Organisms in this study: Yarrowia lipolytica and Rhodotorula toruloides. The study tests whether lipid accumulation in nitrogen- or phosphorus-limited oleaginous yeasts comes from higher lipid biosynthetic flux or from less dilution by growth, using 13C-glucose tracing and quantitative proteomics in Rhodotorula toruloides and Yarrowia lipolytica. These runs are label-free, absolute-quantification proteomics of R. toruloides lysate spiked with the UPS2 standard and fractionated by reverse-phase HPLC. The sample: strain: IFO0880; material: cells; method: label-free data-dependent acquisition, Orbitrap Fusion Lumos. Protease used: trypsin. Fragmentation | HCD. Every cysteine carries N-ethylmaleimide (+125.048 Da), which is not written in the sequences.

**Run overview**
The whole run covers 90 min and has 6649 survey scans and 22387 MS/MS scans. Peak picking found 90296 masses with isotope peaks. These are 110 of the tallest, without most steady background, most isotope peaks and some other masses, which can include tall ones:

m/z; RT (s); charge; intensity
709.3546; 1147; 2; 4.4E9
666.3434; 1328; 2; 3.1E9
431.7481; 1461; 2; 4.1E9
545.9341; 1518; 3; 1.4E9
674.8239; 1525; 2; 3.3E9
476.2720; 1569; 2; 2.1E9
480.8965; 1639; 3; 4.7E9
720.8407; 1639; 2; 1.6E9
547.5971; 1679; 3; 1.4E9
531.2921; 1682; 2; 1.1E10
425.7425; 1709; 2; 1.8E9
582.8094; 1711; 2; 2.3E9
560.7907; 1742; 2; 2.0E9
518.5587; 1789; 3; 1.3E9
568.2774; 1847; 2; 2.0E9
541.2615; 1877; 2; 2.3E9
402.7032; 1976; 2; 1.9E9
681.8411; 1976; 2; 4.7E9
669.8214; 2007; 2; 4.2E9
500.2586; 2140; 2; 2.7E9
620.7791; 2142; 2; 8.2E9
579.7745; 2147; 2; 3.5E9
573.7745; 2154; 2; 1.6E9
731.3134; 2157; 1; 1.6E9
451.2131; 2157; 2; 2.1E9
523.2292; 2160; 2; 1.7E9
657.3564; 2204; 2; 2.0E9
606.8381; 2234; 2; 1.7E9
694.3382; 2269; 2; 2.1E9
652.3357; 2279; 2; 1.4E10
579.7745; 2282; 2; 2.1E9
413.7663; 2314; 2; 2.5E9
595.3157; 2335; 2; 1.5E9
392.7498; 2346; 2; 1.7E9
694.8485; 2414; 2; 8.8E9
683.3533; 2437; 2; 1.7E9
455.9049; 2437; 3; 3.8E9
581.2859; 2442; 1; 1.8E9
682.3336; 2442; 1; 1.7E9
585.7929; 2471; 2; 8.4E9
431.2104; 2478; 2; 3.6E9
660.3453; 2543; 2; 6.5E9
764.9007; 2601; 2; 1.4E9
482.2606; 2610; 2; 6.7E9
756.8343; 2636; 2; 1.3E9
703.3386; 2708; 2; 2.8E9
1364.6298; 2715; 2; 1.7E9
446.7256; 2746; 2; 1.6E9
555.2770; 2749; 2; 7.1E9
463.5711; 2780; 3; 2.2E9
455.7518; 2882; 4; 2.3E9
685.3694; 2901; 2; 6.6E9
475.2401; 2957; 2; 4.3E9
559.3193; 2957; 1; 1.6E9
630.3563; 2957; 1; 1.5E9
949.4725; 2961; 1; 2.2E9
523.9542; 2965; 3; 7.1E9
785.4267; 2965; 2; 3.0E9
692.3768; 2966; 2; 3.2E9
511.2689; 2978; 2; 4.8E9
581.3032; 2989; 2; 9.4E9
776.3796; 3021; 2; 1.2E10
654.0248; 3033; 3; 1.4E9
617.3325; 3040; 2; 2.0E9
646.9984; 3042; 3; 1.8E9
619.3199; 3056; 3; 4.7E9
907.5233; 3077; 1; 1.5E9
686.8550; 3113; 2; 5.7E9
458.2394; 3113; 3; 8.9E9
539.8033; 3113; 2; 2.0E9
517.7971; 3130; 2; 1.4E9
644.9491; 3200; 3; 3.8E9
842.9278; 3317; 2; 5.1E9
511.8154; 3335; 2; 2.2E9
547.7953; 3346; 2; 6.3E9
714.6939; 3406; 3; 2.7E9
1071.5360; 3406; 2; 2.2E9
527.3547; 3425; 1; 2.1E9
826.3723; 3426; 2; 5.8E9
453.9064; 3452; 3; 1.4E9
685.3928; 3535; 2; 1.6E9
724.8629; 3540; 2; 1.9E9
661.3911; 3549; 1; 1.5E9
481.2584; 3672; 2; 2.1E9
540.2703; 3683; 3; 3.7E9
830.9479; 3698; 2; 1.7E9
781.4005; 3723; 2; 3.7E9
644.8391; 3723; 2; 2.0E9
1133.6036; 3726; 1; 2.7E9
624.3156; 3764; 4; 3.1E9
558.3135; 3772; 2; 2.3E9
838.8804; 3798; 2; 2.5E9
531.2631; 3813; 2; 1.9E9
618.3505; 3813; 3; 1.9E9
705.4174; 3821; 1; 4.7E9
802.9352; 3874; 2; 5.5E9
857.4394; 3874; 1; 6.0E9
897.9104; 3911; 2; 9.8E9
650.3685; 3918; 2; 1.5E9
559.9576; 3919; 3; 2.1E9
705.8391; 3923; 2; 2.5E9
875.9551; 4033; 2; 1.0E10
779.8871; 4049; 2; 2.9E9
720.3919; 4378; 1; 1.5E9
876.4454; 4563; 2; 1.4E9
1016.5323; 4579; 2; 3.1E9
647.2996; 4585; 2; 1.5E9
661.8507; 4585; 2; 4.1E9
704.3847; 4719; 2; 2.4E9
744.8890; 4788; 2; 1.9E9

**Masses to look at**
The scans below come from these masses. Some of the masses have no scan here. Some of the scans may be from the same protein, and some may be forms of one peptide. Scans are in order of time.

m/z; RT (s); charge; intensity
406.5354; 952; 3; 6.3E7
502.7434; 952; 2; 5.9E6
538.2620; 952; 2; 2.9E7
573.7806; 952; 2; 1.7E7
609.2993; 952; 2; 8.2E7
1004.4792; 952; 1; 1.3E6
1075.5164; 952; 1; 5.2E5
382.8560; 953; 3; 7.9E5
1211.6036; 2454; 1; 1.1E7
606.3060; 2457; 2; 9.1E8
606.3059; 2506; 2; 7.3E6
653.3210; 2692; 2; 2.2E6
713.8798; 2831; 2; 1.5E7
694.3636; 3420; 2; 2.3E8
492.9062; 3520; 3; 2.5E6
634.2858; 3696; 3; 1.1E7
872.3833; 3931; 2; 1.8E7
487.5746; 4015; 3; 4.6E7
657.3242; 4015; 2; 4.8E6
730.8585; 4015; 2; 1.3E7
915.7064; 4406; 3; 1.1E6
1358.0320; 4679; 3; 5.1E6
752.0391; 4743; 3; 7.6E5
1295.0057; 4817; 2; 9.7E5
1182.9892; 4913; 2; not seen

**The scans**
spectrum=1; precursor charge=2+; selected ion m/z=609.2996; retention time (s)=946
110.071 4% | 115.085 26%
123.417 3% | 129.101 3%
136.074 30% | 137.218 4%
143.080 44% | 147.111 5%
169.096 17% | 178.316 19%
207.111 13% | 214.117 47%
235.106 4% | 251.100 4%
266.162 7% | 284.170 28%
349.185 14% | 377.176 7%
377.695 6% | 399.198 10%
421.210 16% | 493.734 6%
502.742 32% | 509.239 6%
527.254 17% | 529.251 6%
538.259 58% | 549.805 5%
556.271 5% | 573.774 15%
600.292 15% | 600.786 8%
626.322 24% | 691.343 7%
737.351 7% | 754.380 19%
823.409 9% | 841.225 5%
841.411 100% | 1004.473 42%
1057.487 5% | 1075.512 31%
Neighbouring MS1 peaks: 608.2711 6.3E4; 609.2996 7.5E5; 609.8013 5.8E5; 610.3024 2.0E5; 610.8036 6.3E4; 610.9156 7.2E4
Possible peptides:
- AAAYSQVQDHK	99%
From: BY PROTMAP: gi|472581914|gb|EMS19622.1| tetratricopeptide repeat containing protein [Rhodosporidium toruloides NP11] gi|647394959|emb|CDR36195.1| RHTO0S01e16336g1_1 [Rhodosporidium toruloides] (FGENESH: predicted gene_1.747, A0A0K3CCJ5)
Explained peaks:
110.071: Imm-H
115.085: a2
129.101: y1-H2O
136.074: Imm-Y
143.080: b2
147.111: y1
207.111: internal AY-CO
214.117: b3
235.106: internal AY
251.100: internal YS
284.170: y2
349.185: a4
377.176: b4
377.695: y6(2+)
399.198: y3
421.210: y7(2+)
493.734: y8-H2O(2+)
502.742: y8(2+)
509.239: y4-H2O
527.254: y4
529.251: y9-H2O(2+)
538.259: y9(2+)
573.774: y10(2+)
600.292: precursor-H2O(2+)
600.786: precursor-NH3(2+)
626.322: y5
691.343: b7
737.351: y6-NH3
754.380: y6
823.409: y7-H2O
841.411: y7
1004.473: y8
1057.487: y9-H2O
1075.512: y9

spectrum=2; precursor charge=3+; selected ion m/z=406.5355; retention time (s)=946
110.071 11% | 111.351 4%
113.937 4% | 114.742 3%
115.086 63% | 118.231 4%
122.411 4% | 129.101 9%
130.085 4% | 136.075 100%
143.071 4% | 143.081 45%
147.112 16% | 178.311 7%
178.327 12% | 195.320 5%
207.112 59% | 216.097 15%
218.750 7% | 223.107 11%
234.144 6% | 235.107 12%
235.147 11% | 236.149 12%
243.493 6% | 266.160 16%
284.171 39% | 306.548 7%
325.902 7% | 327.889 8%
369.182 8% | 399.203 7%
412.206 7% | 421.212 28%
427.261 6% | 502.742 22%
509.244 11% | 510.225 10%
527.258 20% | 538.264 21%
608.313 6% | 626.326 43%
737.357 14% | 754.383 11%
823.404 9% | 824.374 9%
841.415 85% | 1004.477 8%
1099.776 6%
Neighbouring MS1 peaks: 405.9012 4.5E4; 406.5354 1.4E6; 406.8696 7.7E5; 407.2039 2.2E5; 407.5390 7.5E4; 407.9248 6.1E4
Same neutral mass as scan 1, at another charge and at about the same time. Shared peaks include that scan's y4, y5, y6, y7, y7(2+), y8, y8(2+) and y9(2+).
Possible peptides:
- AAAYSQVQDHK	99%
From: BY PROTMAP: gi|472581914|gb|EMS19622.1| tetratricopeptide repeat containing protein [Rhodosporidium toruloides NP11] gi|647394959|emb|CDR36195.1| RHTO0S01e16336g1_1 [Rhodosporidium toruloides] (FGENESH: predicted gene_1.747, A0A0K3CCJ5)
Explained peaks:
110.071: Imm-H
115.086: a2
129.101: y1-H2O
130.085: y1-NH3
136.075: Imm-Y
143.081: b2
147.112: y1
207.112: internal AY-CO
216.097: internal SQ
235.107: internal AY
266.160: y2-H2O
284.171: y2
369.182: y6-NH3(2+)
399.203: y3
412.206: y7-H2O(2+)
421.212: y7(2+)
502.742: y8(2+)
509.244: y4-H2O
510.225: y4-NH3
527.258: y4
538.264: y9(2+)
608.313: y5-H2O
626.326: y5
737.357: y6-NH3
754.383: y6
823.404: y7-H2O
841.415: y7
1004.477: y8

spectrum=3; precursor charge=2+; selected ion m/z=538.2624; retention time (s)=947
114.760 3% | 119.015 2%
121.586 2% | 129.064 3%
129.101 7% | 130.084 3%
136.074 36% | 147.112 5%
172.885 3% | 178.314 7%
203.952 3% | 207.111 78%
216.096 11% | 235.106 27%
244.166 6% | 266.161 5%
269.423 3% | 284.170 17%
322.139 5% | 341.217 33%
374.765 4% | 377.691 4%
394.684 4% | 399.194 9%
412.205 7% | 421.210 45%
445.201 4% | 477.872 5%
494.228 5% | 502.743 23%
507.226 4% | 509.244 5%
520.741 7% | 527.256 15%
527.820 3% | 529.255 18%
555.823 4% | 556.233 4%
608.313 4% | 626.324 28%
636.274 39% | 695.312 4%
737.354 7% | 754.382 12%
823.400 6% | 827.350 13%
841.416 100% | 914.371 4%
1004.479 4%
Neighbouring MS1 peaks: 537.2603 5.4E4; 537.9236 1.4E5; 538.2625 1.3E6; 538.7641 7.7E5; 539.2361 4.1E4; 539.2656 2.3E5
Against scan 1, this peptide measures about 142.07 Da lighter. The two peak together, so the shorter may have broken off the longer in the ion source. Recurring here: scan 1's y4, y5, y6, y6(2+), y7, y7(2+), y8 and y8(2+). Shifted by that mass: that scan's b4 to 235.106 (b2 here).
Possible peptides:
- AYSQVQDHK	99%
From: BY PROTMAP: gi|472581914|gb|EMS19622.1| tetratricopeptide repeat containing protein [Rhodosporidium toruloides NP11] gi|647394959|emb|CDR36195.1| RHTO0S01e16336g1_1 [Rhodosporidium toruloides] (FGENESH: predicted gene_1.747, A0A0K3CCJ5)
Explained peaks:
129.101: y1-H2O
130.084: y1-NH3
136.074: Imm-Y
147.112: y1
207.111: a2
216.096: internal SQ
235.106: b2
266.161: y2-H2O
284.170: y2
322.139: b3
377.691: y6(2+)
399.194: y3
412.205: y7-H2O(2+)
421.210: y7(2+)
494.228: y8-NH3(2+)
502.743: y8(2+)
509.244: y4-H2O
527.256: y4
529.255: precursor-H2O(2+)
608.313: y5-H2O
626.324: y5
737.354: y6-NH3
754.382: y6
823.400: y7-H2O
841.416: y7
1004.479: y8

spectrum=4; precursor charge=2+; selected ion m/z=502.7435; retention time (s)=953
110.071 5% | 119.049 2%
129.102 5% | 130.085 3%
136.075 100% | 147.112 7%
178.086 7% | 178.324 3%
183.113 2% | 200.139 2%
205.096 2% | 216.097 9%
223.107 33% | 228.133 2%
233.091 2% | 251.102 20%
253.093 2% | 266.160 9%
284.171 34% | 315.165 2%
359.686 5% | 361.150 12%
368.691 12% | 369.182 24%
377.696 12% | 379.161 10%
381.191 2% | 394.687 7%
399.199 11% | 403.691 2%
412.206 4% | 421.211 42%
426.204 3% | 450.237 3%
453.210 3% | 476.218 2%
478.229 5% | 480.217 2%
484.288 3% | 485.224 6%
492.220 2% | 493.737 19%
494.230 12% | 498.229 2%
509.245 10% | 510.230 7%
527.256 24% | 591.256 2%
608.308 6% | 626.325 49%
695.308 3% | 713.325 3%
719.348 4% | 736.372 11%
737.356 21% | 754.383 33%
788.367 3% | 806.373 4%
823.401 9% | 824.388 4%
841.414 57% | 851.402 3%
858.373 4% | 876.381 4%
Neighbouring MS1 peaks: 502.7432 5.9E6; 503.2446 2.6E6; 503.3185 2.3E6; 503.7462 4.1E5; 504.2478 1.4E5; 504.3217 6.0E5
Compared with scan 3, this peptide measures about 71.04 Da lighter. The two peak together, so the shorter may have broken off the longer in the ion source. Recurring here: scan 3's y2, y3, y4, y5, y6, y6(2+), y7 and y7(2+). Shifted by that mass: scan 3's b3 to 251.102 (b2 here).
Possible peptides:
- YSQVQDHK	99%
From: BY PROTMAP: gi|472581914|gb|EMS19622.1| tetratricopeptide repeat containing protein [Rhodosporidium toruloides NP11] gi|647394959|emb|CDR36195.1| RHTO0S01e16336g1_1 [Rhodosporidium toruloides] (FGENESH: predicted gene_1.747, A0A0K3CCJ5)
Explained peaks:
110.071: Imm-H
129.102: y1-H2O
130.085: y1-NH3
136.075: Imm-Y
147.112: y1
200.139: internal QV-CO
216.097: internal SQ
223.107: a2
228.133: internal QV
233.091: b2-H2O
251.102: b2
253.093: internal DH
266.160: y2-H2O
284.171: y2
315.165: internal SQV
361.150: b3-H2O
368.691: y6-H2O(2+)
369.182: y6-NH3(2+)
377.696: y6(2+)
379.161: b3
381.191: y3-H2O
399.199: y3
412.206: y7-H2O(2+)
421.211: y7(2+)
450.237: a4
478.229: b4
480.217: internal VQDH
493.737: precursor-H2O(2+)
494.230: precursor-NH3(2+)
509.245: y4-H2O
510.230: y4-NH3
527.256: y4
608.308: y5-H2O
626.325: y5
736.372: y6-H2O
737.356: y6-NH3
754.383: y6
823.401: y7-H2O
824.388: y7-NH3
841.414: y7
858.373: b7

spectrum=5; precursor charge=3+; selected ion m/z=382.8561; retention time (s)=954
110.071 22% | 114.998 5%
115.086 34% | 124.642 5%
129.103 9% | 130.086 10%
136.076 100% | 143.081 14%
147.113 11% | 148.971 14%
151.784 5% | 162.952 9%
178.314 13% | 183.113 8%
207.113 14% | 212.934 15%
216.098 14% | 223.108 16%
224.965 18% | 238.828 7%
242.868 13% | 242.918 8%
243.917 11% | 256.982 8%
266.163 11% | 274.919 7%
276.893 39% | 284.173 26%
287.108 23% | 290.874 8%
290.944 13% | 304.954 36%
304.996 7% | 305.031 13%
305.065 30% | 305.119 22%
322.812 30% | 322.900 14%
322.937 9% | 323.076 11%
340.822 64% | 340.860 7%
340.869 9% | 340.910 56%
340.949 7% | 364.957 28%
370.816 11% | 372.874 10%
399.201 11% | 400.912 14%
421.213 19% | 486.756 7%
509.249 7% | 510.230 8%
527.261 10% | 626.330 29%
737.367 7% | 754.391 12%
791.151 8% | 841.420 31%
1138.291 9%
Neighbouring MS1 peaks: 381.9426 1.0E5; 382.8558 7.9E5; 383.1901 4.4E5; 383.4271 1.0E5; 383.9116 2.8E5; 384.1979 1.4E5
Against scan 3, this peptide measures about 71.04 Da heavier. The two peak together, so the shorter may have broken off the longer in the ion source. Shared peaks include that scan's y1, y2, y3, y4, y5, y6, y7 and y7(2+).
Possible peptides:
- AAYSQVQDHK	99%
From: BY PROTMAP: gi|472581914|gb|EMS19622.1| tetratricopeptide repeat containing protein [Rhodosporidium toruloides NP11] gi|647394959|emb|CDR36195.1| RHTO0S01e16336g1_1 [Rhodosporidium toruloides] (FGENESH: predicted gene_1.747, A0A0K3CCJ5)
Explained peaks:
110.071: Imm-H
115.086: a2
129.103: y1-H2O
130.086: y1-NH3
136.076: Imm-Y
143.081: b2
147.113: y1
266.163: y2-H2O
284.173: y2
399.201: y3
421.213: y7(2+)
509.249: y4-H2O
510.230: y4-NH3
527.261: y4
626.330: y5
737.367: y6-NH3
754.391: y6
841.420: y7

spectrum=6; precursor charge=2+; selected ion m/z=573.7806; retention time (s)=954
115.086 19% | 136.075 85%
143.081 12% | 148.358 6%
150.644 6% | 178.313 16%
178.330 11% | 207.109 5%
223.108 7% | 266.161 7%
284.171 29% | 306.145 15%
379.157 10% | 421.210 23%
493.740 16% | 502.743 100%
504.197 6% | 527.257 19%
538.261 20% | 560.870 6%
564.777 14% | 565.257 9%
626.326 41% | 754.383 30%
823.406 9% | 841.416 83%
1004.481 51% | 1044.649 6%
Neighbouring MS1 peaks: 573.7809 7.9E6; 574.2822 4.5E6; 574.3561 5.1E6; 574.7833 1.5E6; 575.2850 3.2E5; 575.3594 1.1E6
The same neutral mass as scan 5, in a different charge state and at about the same time. Shared peaks include that scan's b2, y2, y4, y5, y6, y7 and y7(2+).
Possible peptides:
- AAYSQVQDHK	99%
From: BY PROTMAP: gi|472581914|gb|EMS19622.1| tetratricopeptide repeat containing protein [Rhodosporidium toruloides NP11] gi|647394959|emb|CDR36195.1| RHTO0S01e16336g1_1 [Rhodosporidium toruloides] (FGENESH: predicted gene_1.747, A0A0K3CCJ5)
Explained peaks:
115.086: a2
136.075: Imm-Y
143.081: b2
266.161: y2-H2O
284.171: y2
306.145: b3
421.210: y7(2+)
493.740: y8-H2O(2+)
502.743: y8(2+)
527.257: y4
538.261: y9(2+)
564.777: precursor-H2O(2+)
626.326: y5
754.383: y6
823.406: y7-H2O
841.416: y7
1004.481: y8

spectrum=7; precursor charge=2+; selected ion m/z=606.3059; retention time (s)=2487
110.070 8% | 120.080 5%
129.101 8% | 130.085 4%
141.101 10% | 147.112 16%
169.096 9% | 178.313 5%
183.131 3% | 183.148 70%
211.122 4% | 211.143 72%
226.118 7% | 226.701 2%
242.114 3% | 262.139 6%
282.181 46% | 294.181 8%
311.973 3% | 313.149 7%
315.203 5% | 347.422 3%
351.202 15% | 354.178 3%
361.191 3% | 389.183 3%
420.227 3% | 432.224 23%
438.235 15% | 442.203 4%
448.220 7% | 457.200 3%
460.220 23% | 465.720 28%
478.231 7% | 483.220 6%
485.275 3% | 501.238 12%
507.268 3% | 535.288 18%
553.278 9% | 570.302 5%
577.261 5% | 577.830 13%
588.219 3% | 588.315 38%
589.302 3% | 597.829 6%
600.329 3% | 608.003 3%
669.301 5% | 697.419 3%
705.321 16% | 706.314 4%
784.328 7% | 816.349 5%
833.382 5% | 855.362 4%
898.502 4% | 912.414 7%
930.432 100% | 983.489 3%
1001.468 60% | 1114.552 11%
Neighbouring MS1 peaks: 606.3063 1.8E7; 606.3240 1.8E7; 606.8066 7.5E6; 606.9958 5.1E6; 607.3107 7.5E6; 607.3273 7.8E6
Possible peptides:
- PLAPQGAEWDK	99%
From: 3-isopropylmalate dehydratase (RHTO0S_05e03884g, A0A061B0H7)
Explained peaks:
129.101: y1-H2O
130.085: y1-NH3
141.101: internal AP-CO
147.112: y1
169.096: internal AP
183.148: a2
211.143: b2
226.118: internal PQ
262.139: y2
282.181: b3
354.178: internal APQG
448.220: y3
465.720: y8(2+)
483.220: internal PQGAE
501.238: y9(2+)
577.261: y4
669.301: internal PQGAEW
705.321: y6
816.349: y7-NH3
833.382: y7
912.414: y8-H2O
930.432: y8
1001.468: y9
1114.552: y10

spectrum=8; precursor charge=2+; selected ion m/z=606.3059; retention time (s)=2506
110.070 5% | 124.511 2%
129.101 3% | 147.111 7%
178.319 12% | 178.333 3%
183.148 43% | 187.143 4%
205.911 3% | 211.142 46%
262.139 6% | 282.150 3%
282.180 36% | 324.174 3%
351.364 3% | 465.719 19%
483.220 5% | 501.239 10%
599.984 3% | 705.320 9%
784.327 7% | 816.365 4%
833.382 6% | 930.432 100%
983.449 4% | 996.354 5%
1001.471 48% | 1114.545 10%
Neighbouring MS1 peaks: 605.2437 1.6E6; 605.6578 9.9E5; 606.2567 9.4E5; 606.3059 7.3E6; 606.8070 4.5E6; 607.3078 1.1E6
Same precursor as scan 7 and at about the same time. The peaks in common include scan 7's y2, y6, y7, y8, y8(2+), y9, y9(2+) and y10.
Possible peptides:
- PLAPQGAEWDK	99%
From: 3-isopropylmalate dehydratase (RHTO0S_05e03884g, A0A061B0H7)
Explained peaks:
129.101: y1-H2O
147.111: y1
183.148: a2
211.142: b2
262.139: y2
282.180: b3
465.719: y8(2+)
483.220: internal PQGAE
501.239: y9(2+)
705.320: y6
816.365: y7-NH3
833.382: y7
930.432: y8
983.449: y9-H2O
1001.471: y9
1114.545: y10

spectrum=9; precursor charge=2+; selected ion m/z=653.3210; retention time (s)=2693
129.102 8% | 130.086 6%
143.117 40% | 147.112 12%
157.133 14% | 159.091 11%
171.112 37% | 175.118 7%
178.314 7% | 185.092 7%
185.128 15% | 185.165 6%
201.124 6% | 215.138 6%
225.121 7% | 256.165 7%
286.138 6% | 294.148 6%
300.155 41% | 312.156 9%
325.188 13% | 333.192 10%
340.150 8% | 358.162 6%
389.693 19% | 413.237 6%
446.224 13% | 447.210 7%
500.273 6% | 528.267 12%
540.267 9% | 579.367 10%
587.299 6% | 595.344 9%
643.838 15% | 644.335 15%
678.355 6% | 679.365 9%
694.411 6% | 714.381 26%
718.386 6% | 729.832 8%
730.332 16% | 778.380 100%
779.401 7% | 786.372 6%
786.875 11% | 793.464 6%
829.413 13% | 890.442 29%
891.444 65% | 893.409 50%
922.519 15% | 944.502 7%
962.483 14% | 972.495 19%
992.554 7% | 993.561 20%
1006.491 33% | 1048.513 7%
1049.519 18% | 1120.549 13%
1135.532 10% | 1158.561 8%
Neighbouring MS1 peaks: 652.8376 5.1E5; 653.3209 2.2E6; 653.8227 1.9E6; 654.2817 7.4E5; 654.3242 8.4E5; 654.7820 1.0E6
Possible peptides:
- GLELDPTNATM(+15.99)K	99%
From: BY PROTMAP: gi|472581914|gb|EMS19622.1| tetratricopeptide repeat containing protein [Rhodosporidium toruloides NP11] gi|647394959|emb|CDR36195.1| RHTO0S01e16336g1_1 [Rhodosporidium toruloides] (FGENESH: predicted gene_1.747, A0A0K3CCJ5)
Explained peaks:
129.102: y1-H2O
130.086: y1-NH3
143.117: a2
147.112: y1
171.112: b2
294.148: y2
300.155: b3
340.150: internal ELD-H2O
358.162: internal ELD
389.693: y7(2+)
413.237: b4
447.210: y8(2+)
500.273: a5
528.267: b5
714.381: y7-CH4SO
778.380: y7
893.409: y8
1006.491: y9
1135.532: y10

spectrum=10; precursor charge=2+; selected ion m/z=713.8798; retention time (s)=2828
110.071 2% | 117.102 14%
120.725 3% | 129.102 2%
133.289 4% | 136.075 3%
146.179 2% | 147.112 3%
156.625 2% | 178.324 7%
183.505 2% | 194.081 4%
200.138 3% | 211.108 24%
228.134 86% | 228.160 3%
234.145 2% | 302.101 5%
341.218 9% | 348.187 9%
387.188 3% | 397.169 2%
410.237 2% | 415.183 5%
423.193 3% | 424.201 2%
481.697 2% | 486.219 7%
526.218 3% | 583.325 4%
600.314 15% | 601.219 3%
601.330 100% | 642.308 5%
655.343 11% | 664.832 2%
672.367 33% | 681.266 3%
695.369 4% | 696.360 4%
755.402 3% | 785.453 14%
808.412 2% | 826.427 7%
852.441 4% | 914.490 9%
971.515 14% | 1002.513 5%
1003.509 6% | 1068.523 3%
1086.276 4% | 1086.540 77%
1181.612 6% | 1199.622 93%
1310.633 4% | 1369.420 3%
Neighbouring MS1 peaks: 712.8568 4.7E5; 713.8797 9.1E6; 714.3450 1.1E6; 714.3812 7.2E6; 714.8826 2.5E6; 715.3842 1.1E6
Possible peptides:
- VQIDGELAPGVNSK	99%
From: 3-isopropylmalate dehydratase (RHTO0S_05e03884g, A0A061B0H7)
Explained peaks:
129.102: y1-H2O
147.112: y1
200.138: a2
211.108: b2-NH3
228.134: b2
234.145: y2
341.218: b3
348.187: y3
415.183: internal IDGE
583.325: y6-H2O
600.314: y12(2+)
601.330: y6
642.308: b6
655.343: y7-NH3
672.367: y7
785.453: y8
808.412: b8-H2O
826.427: b8
914.490: y9
971.515: y10
1068.523: y11-H2O
1086.540: y11
1181.612: y12-H2O
1199.622: y12

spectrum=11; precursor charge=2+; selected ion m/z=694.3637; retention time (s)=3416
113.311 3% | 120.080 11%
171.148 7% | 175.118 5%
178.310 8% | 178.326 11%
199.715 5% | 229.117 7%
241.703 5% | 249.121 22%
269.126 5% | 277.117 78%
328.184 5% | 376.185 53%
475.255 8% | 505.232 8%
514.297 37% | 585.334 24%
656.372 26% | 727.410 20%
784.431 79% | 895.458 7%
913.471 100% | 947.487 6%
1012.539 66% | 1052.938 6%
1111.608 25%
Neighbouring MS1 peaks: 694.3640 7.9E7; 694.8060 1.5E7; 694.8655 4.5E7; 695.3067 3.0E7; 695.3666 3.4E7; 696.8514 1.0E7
Possible peptides:
- FEVVEGAAAPLER	99%
From: 3-isopropylmalate dehydratase (RHTO0S_05e03884g, A0A061B0H7)
Explained peaks:
120.080: Imm-F
175.118: y1
229.117: internal EV
249.121: a2
277.117: b2
328.184: internal EVV
376.185: b3
475.255: b4
514.297: y4
585.334: y5
656.372: y6
727.410: y7
784.431: y8
895.458: y9-H2O
913.471: y9
1012.539: y10
1111.608: y11

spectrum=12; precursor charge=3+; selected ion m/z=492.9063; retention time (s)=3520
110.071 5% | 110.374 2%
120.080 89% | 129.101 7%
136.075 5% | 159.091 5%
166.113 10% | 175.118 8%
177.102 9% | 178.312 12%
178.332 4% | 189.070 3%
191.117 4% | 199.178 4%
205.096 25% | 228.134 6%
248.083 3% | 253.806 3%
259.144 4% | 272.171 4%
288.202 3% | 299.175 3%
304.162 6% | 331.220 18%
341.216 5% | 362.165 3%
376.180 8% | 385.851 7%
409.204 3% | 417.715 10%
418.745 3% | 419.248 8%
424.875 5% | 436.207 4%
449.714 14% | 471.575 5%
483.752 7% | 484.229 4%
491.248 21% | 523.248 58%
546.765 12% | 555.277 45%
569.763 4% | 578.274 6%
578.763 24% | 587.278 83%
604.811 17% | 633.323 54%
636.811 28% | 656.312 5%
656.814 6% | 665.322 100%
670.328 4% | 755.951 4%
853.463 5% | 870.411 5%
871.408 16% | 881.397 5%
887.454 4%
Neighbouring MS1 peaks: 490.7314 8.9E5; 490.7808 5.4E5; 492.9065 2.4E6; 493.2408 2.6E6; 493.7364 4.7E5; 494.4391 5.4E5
Possible peptides:
- FGVQFFGM(+15.99)TDRR	99%
From: 3-isopropylmalate dehydratase (RHTO0S_05e03884g, A0A061B0H7)
Explained peaks:
120.080: Imm-F
166.113: y2(2+)
175.118: y1
177.102: a2
205.096: b2
228.134: internal VQ
304.162: b3
331.220: y2
376.180: y6(2+)
417.715: y7-CH4SO(2+)
424.875: y10(3+)
449.714: y7(2+)
471.575: precursor-CH4SO(3+)
491.248: y8-CH4SO(2+)
523.248: y8(2+)
555.277: y9-CH4SO(2+)
578.274: y9-H2O(2+)
578.763: y9-NH3(2+)
587.278: y9(2+)
604.811: y10-CH4SO(2+)
633.323: y11-CH4SO(2+)
636.811: y10(2+)
656.312: y11-H2O(2+)
656.814: y11-NH3(2+)
665.322: y11(2+)
881.397: y7-NH3

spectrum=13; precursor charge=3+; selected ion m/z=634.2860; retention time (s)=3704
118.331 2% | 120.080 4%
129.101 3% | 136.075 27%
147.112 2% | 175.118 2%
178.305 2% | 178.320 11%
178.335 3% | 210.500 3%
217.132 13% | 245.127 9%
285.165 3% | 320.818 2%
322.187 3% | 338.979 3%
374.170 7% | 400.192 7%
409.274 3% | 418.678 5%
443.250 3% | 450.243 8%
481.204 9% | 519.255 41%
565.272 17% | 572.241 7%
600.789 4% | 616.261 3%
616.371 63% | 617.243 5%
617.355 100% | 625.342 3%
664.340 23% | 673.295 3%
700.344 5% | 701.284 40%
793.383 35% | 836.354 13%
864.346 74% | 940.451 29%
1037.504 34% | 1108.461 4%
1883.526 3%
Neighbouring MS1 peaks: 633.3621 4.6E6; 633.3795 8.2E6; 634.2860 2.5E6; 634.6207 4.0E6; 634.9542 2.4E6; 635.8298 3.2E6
Possible peptides:
- RQN(+0.98)GDEYPFEVDQFR	98%
From: 3-isopropylmalate dehydratase (RHTO0S_05e03884g, A0A061B0H7)
Explained peaks:
120.080: Imm-F
136.075: Imm-Y
175.118: y1
217.132: internal PF-CO
245.127: internal PF
285.165: b2
322.187: y2
374.170: internal PFE
400.192: b3
450.243: y3
481.204: b8(2+)
519.255: y8(2+)
565.272: y4
572.241: b5
600.789: y9(2+)
664.340: y5
701.284: b6
793.383: y6
836.354: a7
864.346: b7
940.451: y7
1037.504: y8
1108.461: b9

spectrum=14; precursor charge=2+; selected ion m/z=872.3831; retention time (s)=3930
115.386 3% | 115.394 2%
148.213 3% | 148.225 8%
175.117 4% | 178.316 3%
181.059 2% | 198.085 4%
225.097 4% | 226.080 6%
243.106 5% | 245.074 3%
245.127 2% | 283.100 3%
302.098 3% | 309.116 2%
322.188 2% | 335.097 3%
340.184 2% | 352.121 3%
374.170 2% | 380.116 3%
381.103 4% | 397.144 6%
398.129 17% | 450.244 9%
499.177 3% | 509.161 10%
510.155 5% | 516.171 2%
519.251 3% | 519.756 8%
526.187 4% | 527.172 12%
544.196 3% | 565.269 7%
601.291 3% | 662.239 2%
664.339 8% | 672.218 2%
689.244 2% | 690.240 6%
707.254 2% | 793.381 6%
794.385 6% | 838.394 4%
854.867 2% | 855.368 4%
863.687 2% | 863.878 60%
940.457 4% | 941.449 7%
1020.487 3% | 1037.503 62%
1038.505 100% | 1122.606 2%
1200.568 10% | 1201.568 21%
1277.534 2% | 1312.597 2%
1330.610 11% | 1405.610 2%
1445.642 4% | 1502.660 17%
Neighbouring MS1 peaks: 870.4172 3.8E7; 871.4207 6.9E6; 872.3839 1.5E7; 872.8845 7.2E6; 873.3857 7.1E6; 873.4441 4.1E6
Compared with scan 13, the neutral mass is about 157.08 Da lighter. The peaks in common include scan 13's y2, y3, y4, y5, y6, y7, y8 and y8(2+). Shifted by that mass: scan 13's b3 to 243.106 (b2 here), b6 to 544.196 (b5 here), b7 to 707.254 (b6 here).
Possible peptides:
- QNGDEYPFEVDQFR	99%
From: 3-isopropylmalate dehydratase (RHTO0S_05e03884g, A0A061B0H7)
Explained peaks:
175.117: y1
225.097: b2-H2O
226.080: b2-NH3
243.106: b2
245.074: internal DE
245.127: internal PF
283.100: b3-NH3
302.098: internal GDE
322.188: y2
374.170: internal PFE
397.144: b4-H2O
398.129: b4-NH3
450.244: y3
519.251: y8(2+)
526.187: b5-H2O
527.172: b5-NH3
544.196: b5
565.269: y4
664.339: y5
689.244: b6-H2O
690.240: b6-NH3
707.254: b6
793.381: y6
863.878: precursor-NH3(2+)
940.457: y7
1020.487: y8-NH3
1037.503: y8
1200.568: y9
1312.597: y10-NH3

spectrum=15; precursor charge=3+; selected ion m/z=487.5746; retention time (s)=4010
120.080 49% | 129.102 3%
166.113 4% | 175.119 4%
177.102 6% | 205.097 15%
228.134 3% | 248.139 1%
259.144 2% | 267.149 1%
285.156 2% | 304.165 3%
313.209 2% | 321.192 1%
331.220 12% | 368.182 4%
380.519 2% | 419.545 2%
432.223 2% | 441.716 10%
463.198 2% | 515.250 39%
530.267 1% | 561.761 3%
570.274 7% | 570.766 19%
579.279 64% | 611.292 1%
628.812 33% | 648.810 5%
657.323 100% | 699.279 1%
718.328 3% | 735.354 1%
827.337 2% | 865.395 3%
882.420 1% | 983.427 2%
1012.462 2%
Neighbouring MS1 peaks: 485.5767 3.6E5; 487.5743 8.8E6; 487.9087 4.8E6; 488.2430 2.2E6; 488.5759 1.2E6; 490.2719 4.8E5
Compared with scan 12, the neutral mass is about 16.00 Da lighter. Shared peaks include that scan's b2, b3, y1, y2 and y2(2+). Shifted by that mass, divided by the ion's charge: that scan's y6(2+) to 368.182, y7(2+) to 441.716, y8(2+) to 515.250, y9(2+) to 579.279, y10(2+) to 628.812.
Possible peptides:
- FGVQFFGMTDRR	99%
From: 3-isopropylmalate dehydratase (RHTO0S_05e03884g, A0A061B0H7)
Explained peaks:
120.080: Imm-F
166.113: y2(2+)
175.119: y1
177.102: a2
205.097: b2
228.134: internal VQ
285.156: internal GVQ
304.165: b3
313.209: y2-H2O
331.220: y2
368.182: y6(2+)
419.545: y10(3+)
432.223: b4
441.716: y7(2+)
515.250: y8(2+)
530.267: y4-NH3
570.274: y9-H2O(2+)
570.766: y9-NH3(2+)
579.279: y9(2+)
628.812: y10(2+)
648.810: y11-NH3(2+)
657.323: y11(2+)
718.328: y6-NH3
735.354: y6
865.395: y7-NH3
882.420: y7
1012.462: y8-NH3

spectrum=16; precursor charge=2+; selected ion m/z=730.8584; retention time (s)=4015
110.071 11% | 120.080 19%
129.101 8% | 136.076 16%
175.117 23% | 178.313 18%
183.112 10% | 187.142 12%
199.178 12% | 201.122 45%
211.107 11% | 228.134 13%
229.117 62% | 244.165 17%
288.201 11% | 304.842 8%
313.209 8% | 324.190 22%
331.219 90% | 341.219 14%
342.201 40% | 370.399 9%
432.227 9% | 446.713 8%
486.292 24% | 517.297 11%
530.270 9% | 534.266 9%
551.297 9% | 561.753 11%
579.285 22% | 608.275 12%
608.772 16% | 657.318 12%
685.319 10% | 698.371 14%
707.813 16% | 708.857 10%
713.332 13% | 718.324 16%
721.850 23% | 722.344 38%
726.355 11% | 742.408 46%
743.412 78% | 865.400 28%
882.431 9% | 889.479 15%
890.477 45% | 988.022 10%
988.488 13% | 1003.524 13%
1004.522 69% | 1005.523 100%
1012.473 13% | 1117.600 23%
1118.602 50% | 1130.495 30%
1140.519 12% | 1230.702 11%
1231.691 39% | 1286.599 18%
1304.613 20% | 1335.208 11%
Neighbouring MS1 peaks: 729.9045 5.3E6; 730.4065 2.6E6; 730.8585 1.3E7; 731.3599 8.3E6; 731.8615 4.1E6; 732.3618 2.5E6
Same neutral mass as scan 15, at another charge and at about the same time. Recurring here: scan 15's b4, y1, y2, y7 and y11(2+).
Possible peptides:
- FGVQFFGMTDRR	99%
From: 3-isopropylmalate dehydratase (RHTO0S_05e03884g, A0A061B0H7)
Explained peaks:
120.080: Imm-F
175.117: y1
313.209: y2-H2O
331.219: y2
432.227: b4
530.270: y4-NH3
551.297: a5
579.285: b5
657.318: y11(2+)
718.324: y6-NH3
721.850: precursor-H2O(2+)
722.344: precursor-NH3(2+)
726.355: b6
865.400: y7-NH3
882.431: y7
1012.473: y8-NH3
1130.495: b10
1140.519: y9-NH3
1286.599: b11
Further peaks fit a co-eluting peptide: EVLLNFPQATTPK, 2+, precursor 729.40. Ions: b2 229.117, y2 244.165, b3 342.201, y5 517.297, y7 742.408, y8 889.479, y9 1003.524

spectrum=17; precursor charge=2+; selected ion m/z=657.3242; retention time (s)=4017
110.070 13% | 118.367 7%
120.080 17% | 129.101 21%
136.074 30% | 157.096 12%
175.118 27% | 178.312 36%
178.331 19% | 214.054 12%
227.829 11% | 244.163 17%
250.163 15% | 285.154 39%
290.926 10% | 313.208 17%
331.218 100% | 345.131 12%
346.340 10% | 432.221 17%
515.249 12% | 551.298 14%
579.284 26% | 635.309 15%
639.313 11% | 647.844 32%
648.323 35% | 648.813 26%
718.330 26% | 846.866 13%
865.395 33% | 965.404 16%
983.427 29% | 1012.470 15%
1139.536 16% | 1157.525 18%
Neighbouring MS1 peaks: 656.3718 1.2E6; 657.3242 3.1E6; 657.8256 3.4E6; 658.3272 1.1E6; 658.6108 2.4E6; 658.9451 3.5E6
Compared with scan 15, the neutral mass is about 147.07 Da lighter. The two peak together, so the shorter may have broken off the longer in the ion source. The peaks in common include scan 15's y1, y2 and y8(2+). Moved by the same mass: that scan's b3 to 157.096 (b2 here), b4 to 285.154 (b3 here).
Possible peptides:
- GVQFFGMTDRR	99%
From: 3-isopropylmalate dehydratase (RHTO0S_05e03884g, A0A061B0H7)
Explained peaks:
120.080: Imm-F
129.101: a2
157.096: b2
175.118: y1
285.154: b3
313.208: y2-H2O
331.218: y2
432.221: b4
515.249: y8(2+)
551.298: a5
579.284: b5
648.323: precursor-H2O(2+)
648.813: precursor-NH3(2+)
718.330: y6-NH3
865.395: y7-NH3
965.404: b9-H2O
983.427: b9
1012.470: y8-NH3
1139.536: b10

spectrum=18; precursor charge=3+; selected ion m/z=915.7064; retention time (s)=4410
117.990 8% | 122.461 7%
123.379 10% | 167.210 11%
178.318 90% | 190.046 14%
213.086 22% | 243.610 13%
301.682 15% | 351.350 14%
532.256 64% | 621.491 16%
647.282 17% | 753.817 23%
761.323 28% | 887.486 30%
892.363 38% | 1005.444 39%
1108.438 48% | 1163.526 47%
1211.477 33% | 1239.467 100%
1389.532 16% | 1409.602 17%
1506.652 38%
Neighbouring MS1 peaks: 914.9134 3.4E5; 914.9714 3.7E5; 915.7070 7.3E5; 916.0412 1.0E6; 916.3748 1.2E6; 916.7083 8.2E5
Possible peptides:
- RMMESMGGGGGGMPDMSALMNDPEMR	90%
From: BY PROTMAP: gi|472581914|gb|EMS19622.1| tetratricopeptide repeat containing protein [Rhodosporidium toruloides NP11] gi|647394959|emb|CDR36195.1| RHTO0S01e16336g1_1 [Rhodosporidium toruloides] (FGENESH: predicted gene_1.747, A0A0K3CCJ5)
Explained peaks:
213.086: internal PD
532.256: y4
647.282: y5
753.817: y13(2+)
761.323: y6
892.363: y7
1005.444: y8
1108.438: b12
1163.526: y10
1211.477: b24-H2O(2+)
1239.467: b13
1409.602: y12
1506.652: y13

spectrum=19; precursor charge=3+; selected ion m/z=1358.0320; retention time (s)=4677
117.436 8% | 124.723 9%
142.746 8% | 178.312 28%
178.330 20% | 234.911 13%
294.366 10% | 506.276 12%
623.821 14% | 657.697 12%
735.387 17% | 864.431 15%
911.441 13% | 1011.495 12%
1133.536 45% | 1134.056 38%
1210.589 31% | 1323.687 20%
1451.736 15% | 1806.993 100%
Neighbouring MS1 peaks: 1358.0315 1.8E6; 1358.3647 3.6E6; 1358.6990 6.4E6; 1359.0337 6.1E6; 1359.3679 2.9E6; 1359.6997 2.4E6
Possible peptides: unassigned

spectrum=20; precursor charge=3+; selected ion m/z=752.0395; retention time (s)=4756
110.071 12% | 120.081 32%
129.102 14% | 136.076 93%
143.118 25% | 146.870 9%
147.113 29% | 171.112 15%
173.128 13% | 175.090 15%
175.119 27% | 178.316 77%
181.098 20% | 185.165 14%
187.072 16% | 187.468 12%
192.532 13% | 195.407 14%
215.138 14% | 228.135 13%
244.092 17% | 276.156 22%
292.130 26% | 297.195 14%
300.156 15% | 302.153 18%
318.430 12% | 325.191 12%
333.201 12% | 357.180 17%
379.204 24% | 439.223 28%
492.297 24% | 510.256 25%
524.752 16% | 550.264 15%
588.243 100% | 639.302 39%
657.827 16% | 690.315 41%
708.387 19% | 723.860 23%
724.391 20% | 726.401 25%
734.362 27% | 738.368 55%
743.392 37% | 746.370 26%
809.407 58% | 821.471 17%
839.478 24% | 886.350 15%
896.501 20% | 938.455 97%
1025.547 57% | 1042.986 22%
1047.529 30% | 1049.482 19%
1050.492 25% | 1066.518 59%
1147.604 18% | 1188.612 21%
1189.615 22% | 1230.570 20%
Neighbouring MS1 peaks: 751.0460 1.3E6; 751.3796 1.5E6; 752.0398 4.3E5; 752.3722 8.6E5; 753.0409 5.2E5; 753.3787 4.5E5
Possible peptides:
- LGHALFSIGEYQEAVEAYEK	99%
From: BY PROTMAP: gi|472581914|gb|EMS19622.1| tetratricopeptide repeat containing protein [Rhodosporidium toruloides NP11] gi|647394959|emb|CDR36195.1| RHTO0S01e16336g1_1 [Rhodosporidium toruloides] (FGENESH: predicted gene_1.747, A0A0K3CCJ5)
Explained peaks:
110.071: Imm-H
120.081: Imm-F
129.102: y1-H2O
136.076: Imm-Y
143.118: a2
147.113: y1
171.112: b2
187.072: internal GE
276.156: y2
292.130: internal YQ
300.156: internal IGE
379.204: b4
439.223: y3
492.297: b5
510.256: y4
524.752: y9-H2O(2+)
639.302: y5
708.387: b7-H2O
726.401: b7
738.368: y6
746.370: precursor-NH3(3+)
809.407: y7
821.471: b8-H2O
839.478: b8
896.501: b9
938.455: y8
1025.547: b10
1049.482: y9-NH3
1050.492: y9-NH3 iso1
1066.518: y9
1188.612: b11
1189.615: b11 iso1

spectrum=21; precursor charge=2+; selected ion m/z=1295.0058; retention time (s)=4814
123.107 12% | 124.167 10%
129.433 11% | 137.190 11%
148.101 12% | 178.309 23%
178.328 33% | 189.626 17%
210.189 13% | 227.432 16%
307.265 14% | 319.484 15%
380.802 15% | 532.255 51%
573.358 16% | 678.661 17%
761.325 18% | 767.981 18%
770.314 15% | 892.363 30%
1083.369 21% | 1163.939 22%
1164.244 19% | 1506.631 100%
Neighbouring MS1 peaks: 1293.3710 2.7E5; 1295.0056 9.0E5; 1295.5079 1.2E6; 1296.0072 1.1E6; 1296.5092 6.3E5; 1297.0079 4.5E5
Compared with scan 18, the neutral mass is about 156.10 Da lighter. The peaks in common include that scan's y4, y6, y7 and y13. Moved by the same mass: that scan's b13 to 1083.369 (b12 here).
Possible peptides:
- MMESMGGGGGGMPDMSALMNDPEMR	60%
From: BY PROTMAP: gi|472581914|gb|EMS19622.1| tetratricopeptide repeat containing protein [Rhodosporidium toruloides NP11] gi|647394959|emb|CDR36195.1| RHTO0S01e16336g1_1 [Rhodosporidium toruloides] (FGENESH: predicted gene_1.747, A0A0K3CCJ5), if the peptide is right
Explained peaks:
532.255: y4
761.325: y6
892.363: y7
1083.369: b12
1506.631: y13

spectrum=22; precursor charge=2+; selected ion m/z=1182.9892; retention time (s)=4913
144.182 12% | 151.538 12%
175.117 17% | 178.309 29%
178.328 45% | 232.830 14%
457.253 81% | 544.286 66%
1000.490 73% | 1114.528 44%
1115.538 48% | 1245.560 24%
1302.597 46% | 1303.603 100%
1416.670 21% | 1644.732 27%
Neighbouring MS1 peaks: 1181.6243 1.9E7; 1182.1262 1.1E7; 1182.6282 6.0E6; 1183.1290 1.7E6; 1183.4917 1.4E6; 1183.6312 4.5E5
Possible peptides:
- EAGCSM(+15.99)CLGMNPDMLSPGQR at M+2	90%
From: 3-isopropylmalate dehydratase (RHTO0S_05e03884g, A0A061B0H7)
Explained peaks:
175.117: y1
457.253: y4
544.286: y5
1000.490: y9
1114.528: y10
1115.538: y10 iso1
1245.560: y11
1302.597: y12
1303.603: y12 iso1

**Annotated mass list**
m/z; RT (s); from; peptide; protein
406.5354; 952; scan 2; AAAYSQVQDHK; BY PROTMAP: gi|472581914|gb|EMS19622.1| tetratricopeptide repeat containing protein [Rhodosporidium toruloides NP11] gi|647394959|emb|CDR36195.1| RHTO0S01e16336g1_1 [Rhodosporidium toruloides] (A0A0K3CCJ5)
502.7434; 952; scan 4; YSQVQDHK; BY PROTMAP: gi|472581914|gb|EMS19622.1| tetratricopeptide repeat containing protein [Rhodosporidium toruloides NP11] gi|647394959|emb|CDR36195.1| RHTO0S01e16336g1_1 [Rhodosporidium toruloides] (A0A0K3CCJ5)
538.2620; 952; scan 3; AYSQVQDHK; BY PROTMAP: gi|472581914|gb|EMS19622.1| tetratricopeptide repeat containing protein [Rhodosporidium toruloides NP11] gi|647394959|emb|CDR36195.1| RHTO0S01e16336g1_1 [Rhodosporidium toruloides] (A0A0K3CCJ5)
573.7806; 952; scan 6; AAYSQVQDHK; BY PROTMAP: gi|472581914|gb|EMS19622.1| tetratricopeptide repeat containing protein [Rhodosporidium toruloides NP11] gi|647394959|emb|CDR36195.1| RHTO0S01e16336g1_1 [Rhodosporidium toruloides] (A0A0K3CCJ5)
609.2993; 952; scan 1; AAAYSQVQDHK; BY PROTMAP: gi|472581914|gb|EMS19622.1| tetratricopeptide repeat containing protein [Rhodosporidium toruloides NP11] gi|647394959|emb|CDR36195.1| RHTO0S01e16336g1_1 [Rhodosporidium toruloides] (A0A0K3CCJ5)
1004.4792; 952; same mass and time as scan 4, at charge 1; YSQVQDHK; BY PROTMAP: gi|472581914|gb|EMS19622.1| tetratricopeptide repeat containing protein [Rhodosporidium toruloides NP11] gi|647394959|emb|CDR36195.1| RHTO0S01e16336g1_1 [Rhodosporidium toruloides] (A0A0K3CCJ5)
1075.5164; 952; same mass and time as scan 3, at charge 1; AYSQVQDHK; BY PROTMAP: gi|472581914|gb|EMS19622.1| tetratricopeptide repeat containing protein [Rhodosporidium toruloides NP11] gi|647394959|emb|CDR36195.1| RHTO0S01e16336g1_1 [Rhodosporidium toruloides] (A0A0K3CCJ5)
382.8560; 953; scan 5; AAYSQVQDHK; BY PROTMAP: gi|472581914|gb|EMS19622.1| tetratricopeptide repeat containing protein [Rhodosporidium toruloides NP11] gi|647394959|emb|CDR36195.1| RHTO0S01e16336g1_1 [Rhodosporidium toruloides] (A0A0K3CCJ5)
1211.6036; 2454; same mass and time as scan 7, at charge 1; PLAPQGAEWDK; 3-isopropylmalate dehydratase (A0A061B0H7)
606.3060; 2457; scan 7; PLAPQGAEWDK; 3-isopropylmalate dehydratase (A0A061B0H7)
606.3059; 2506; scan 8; PLAPQGAEWDK; 3-isopropylmalate dehydratase (A0A061B0H7)
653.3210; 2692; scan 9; GLELDPTNATM(+15.99)K; BY PROTMAP: gi|472581914|gb|EMS19622.1| tetratricopeptide repeat containing protein [Rhodosporidium toruloides NP11] gi|647394959|emb|CDR36195.1| RHTO0S01e16336g1_1 [Rhodosporidium toruloides] (A0A0K3CCJ5)
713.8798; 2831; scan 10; VQIDGELAPGVNSK; 3-isopropylmalate dehydratase (A0A061B0H7)
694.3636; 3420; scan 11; FEVVEGAAAPLER; 3-isopropylmalate dehydratase (A0A061B0H7)
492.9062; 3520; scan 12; FGVQFFGM(+15.99)TDRR; 3-isopropylmalate dehydratase (A0A061B0H7)
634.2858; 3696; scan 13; RQN(+0.98)GDEYPFEVDQFR; 3-isopropylmalate dehydratase (A0A061B0H7)
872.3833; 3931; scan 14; QNGDEYPFEVDQFR; 3-isopropylmalate dehydratase (A0A061B0H7)
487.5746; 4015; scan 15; FGVQFFGMTDRR; 3-isopropylmalate dehydratase (A0A061B0H7)
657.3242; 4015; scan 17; GVQFFGMTDRR; 3-isopropylmalate dehydratase (A0A061B0H7)
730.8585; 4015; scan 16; FGVQFFGMTDRR; 3-isopropylmalate dehydratase (A0A061B0H7)
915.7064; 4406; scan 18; RMMESMGGGGGGMPDMSALMNDPEMR; BY PROTMAP: gi|472581914|gb|EMS19622.1| tetratricopeptide repeat containing protein [Rhodosporidium toruloides NP11] gi|647394959|emb|CDR36195.1| RHTO0S01e16336g1_1 [Rhodosporidium toruloides] (A0A0K3CCJ5)
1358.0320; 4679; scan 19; unlabelled; -
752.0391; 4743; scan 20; LGHALFSIGEYQEAVEAYEK; BY PROTMAP: gi|472581914|gb|EMS19622.1| tetratricopeptide repeat containing protein [Rhodosporidium toruloides NP11] gi|647394959|emb|CDR36195.1| RHTO0S01e16336g1_1 [Rhodosporidium toruloides] (A0A0K3CCJ5)
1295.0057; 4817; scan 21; MMESMGGGGGGMPDMSALMNDPEMR (uncertain); BY PROTMAP: gi|472581914|gb|EMS19622.1| tetratricopeptide repeat containing protein [Rhodosporidium toruloides NP11] gi|647394959|emb|CDR36195.1| RHTO0S01e16336g1_1 [Rhodosporidium toruloides] (A0A0K3CCJ5), if the peptide is right
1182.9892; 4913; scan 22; EAGCSM(+15.99)CLGMNPDMLSPGQR at M+2; 3-isopropylmalate dehydratase (A0A061B0H7)

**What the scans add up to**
- Scans 1, 2, 3, 4, 5, 6, 9, 18 and 20: 7 peptides of BY PROTMAP: gi|472581914|gb|EMS19622.1| tetratricopeptide repeat containing protein [Rhodosporidium toruloides NP11] gi|647394959|emb|CDR36195.1| RHTO0S01e16336g1_1 [Rhodosporidium toruloides] (FGENESH: predicted gene_1.747, A0A0K3CCJ5). These scans cover residues 134-144, 167-198 and 289-314 of its 345 residues. Scan 21 may belong here too.
- Scans 7, 8, 10, 11, 12, 13, 14, 15, 16, 17 and 22: 8 peptides of 3-isopropylmalate dehydratase (RHTO0S_05e03884g, A0A061B0H7). These scans cover residues 101-112, 176-189, 255-265, 412-431, 533-545 and 680-694 of its 751 residues.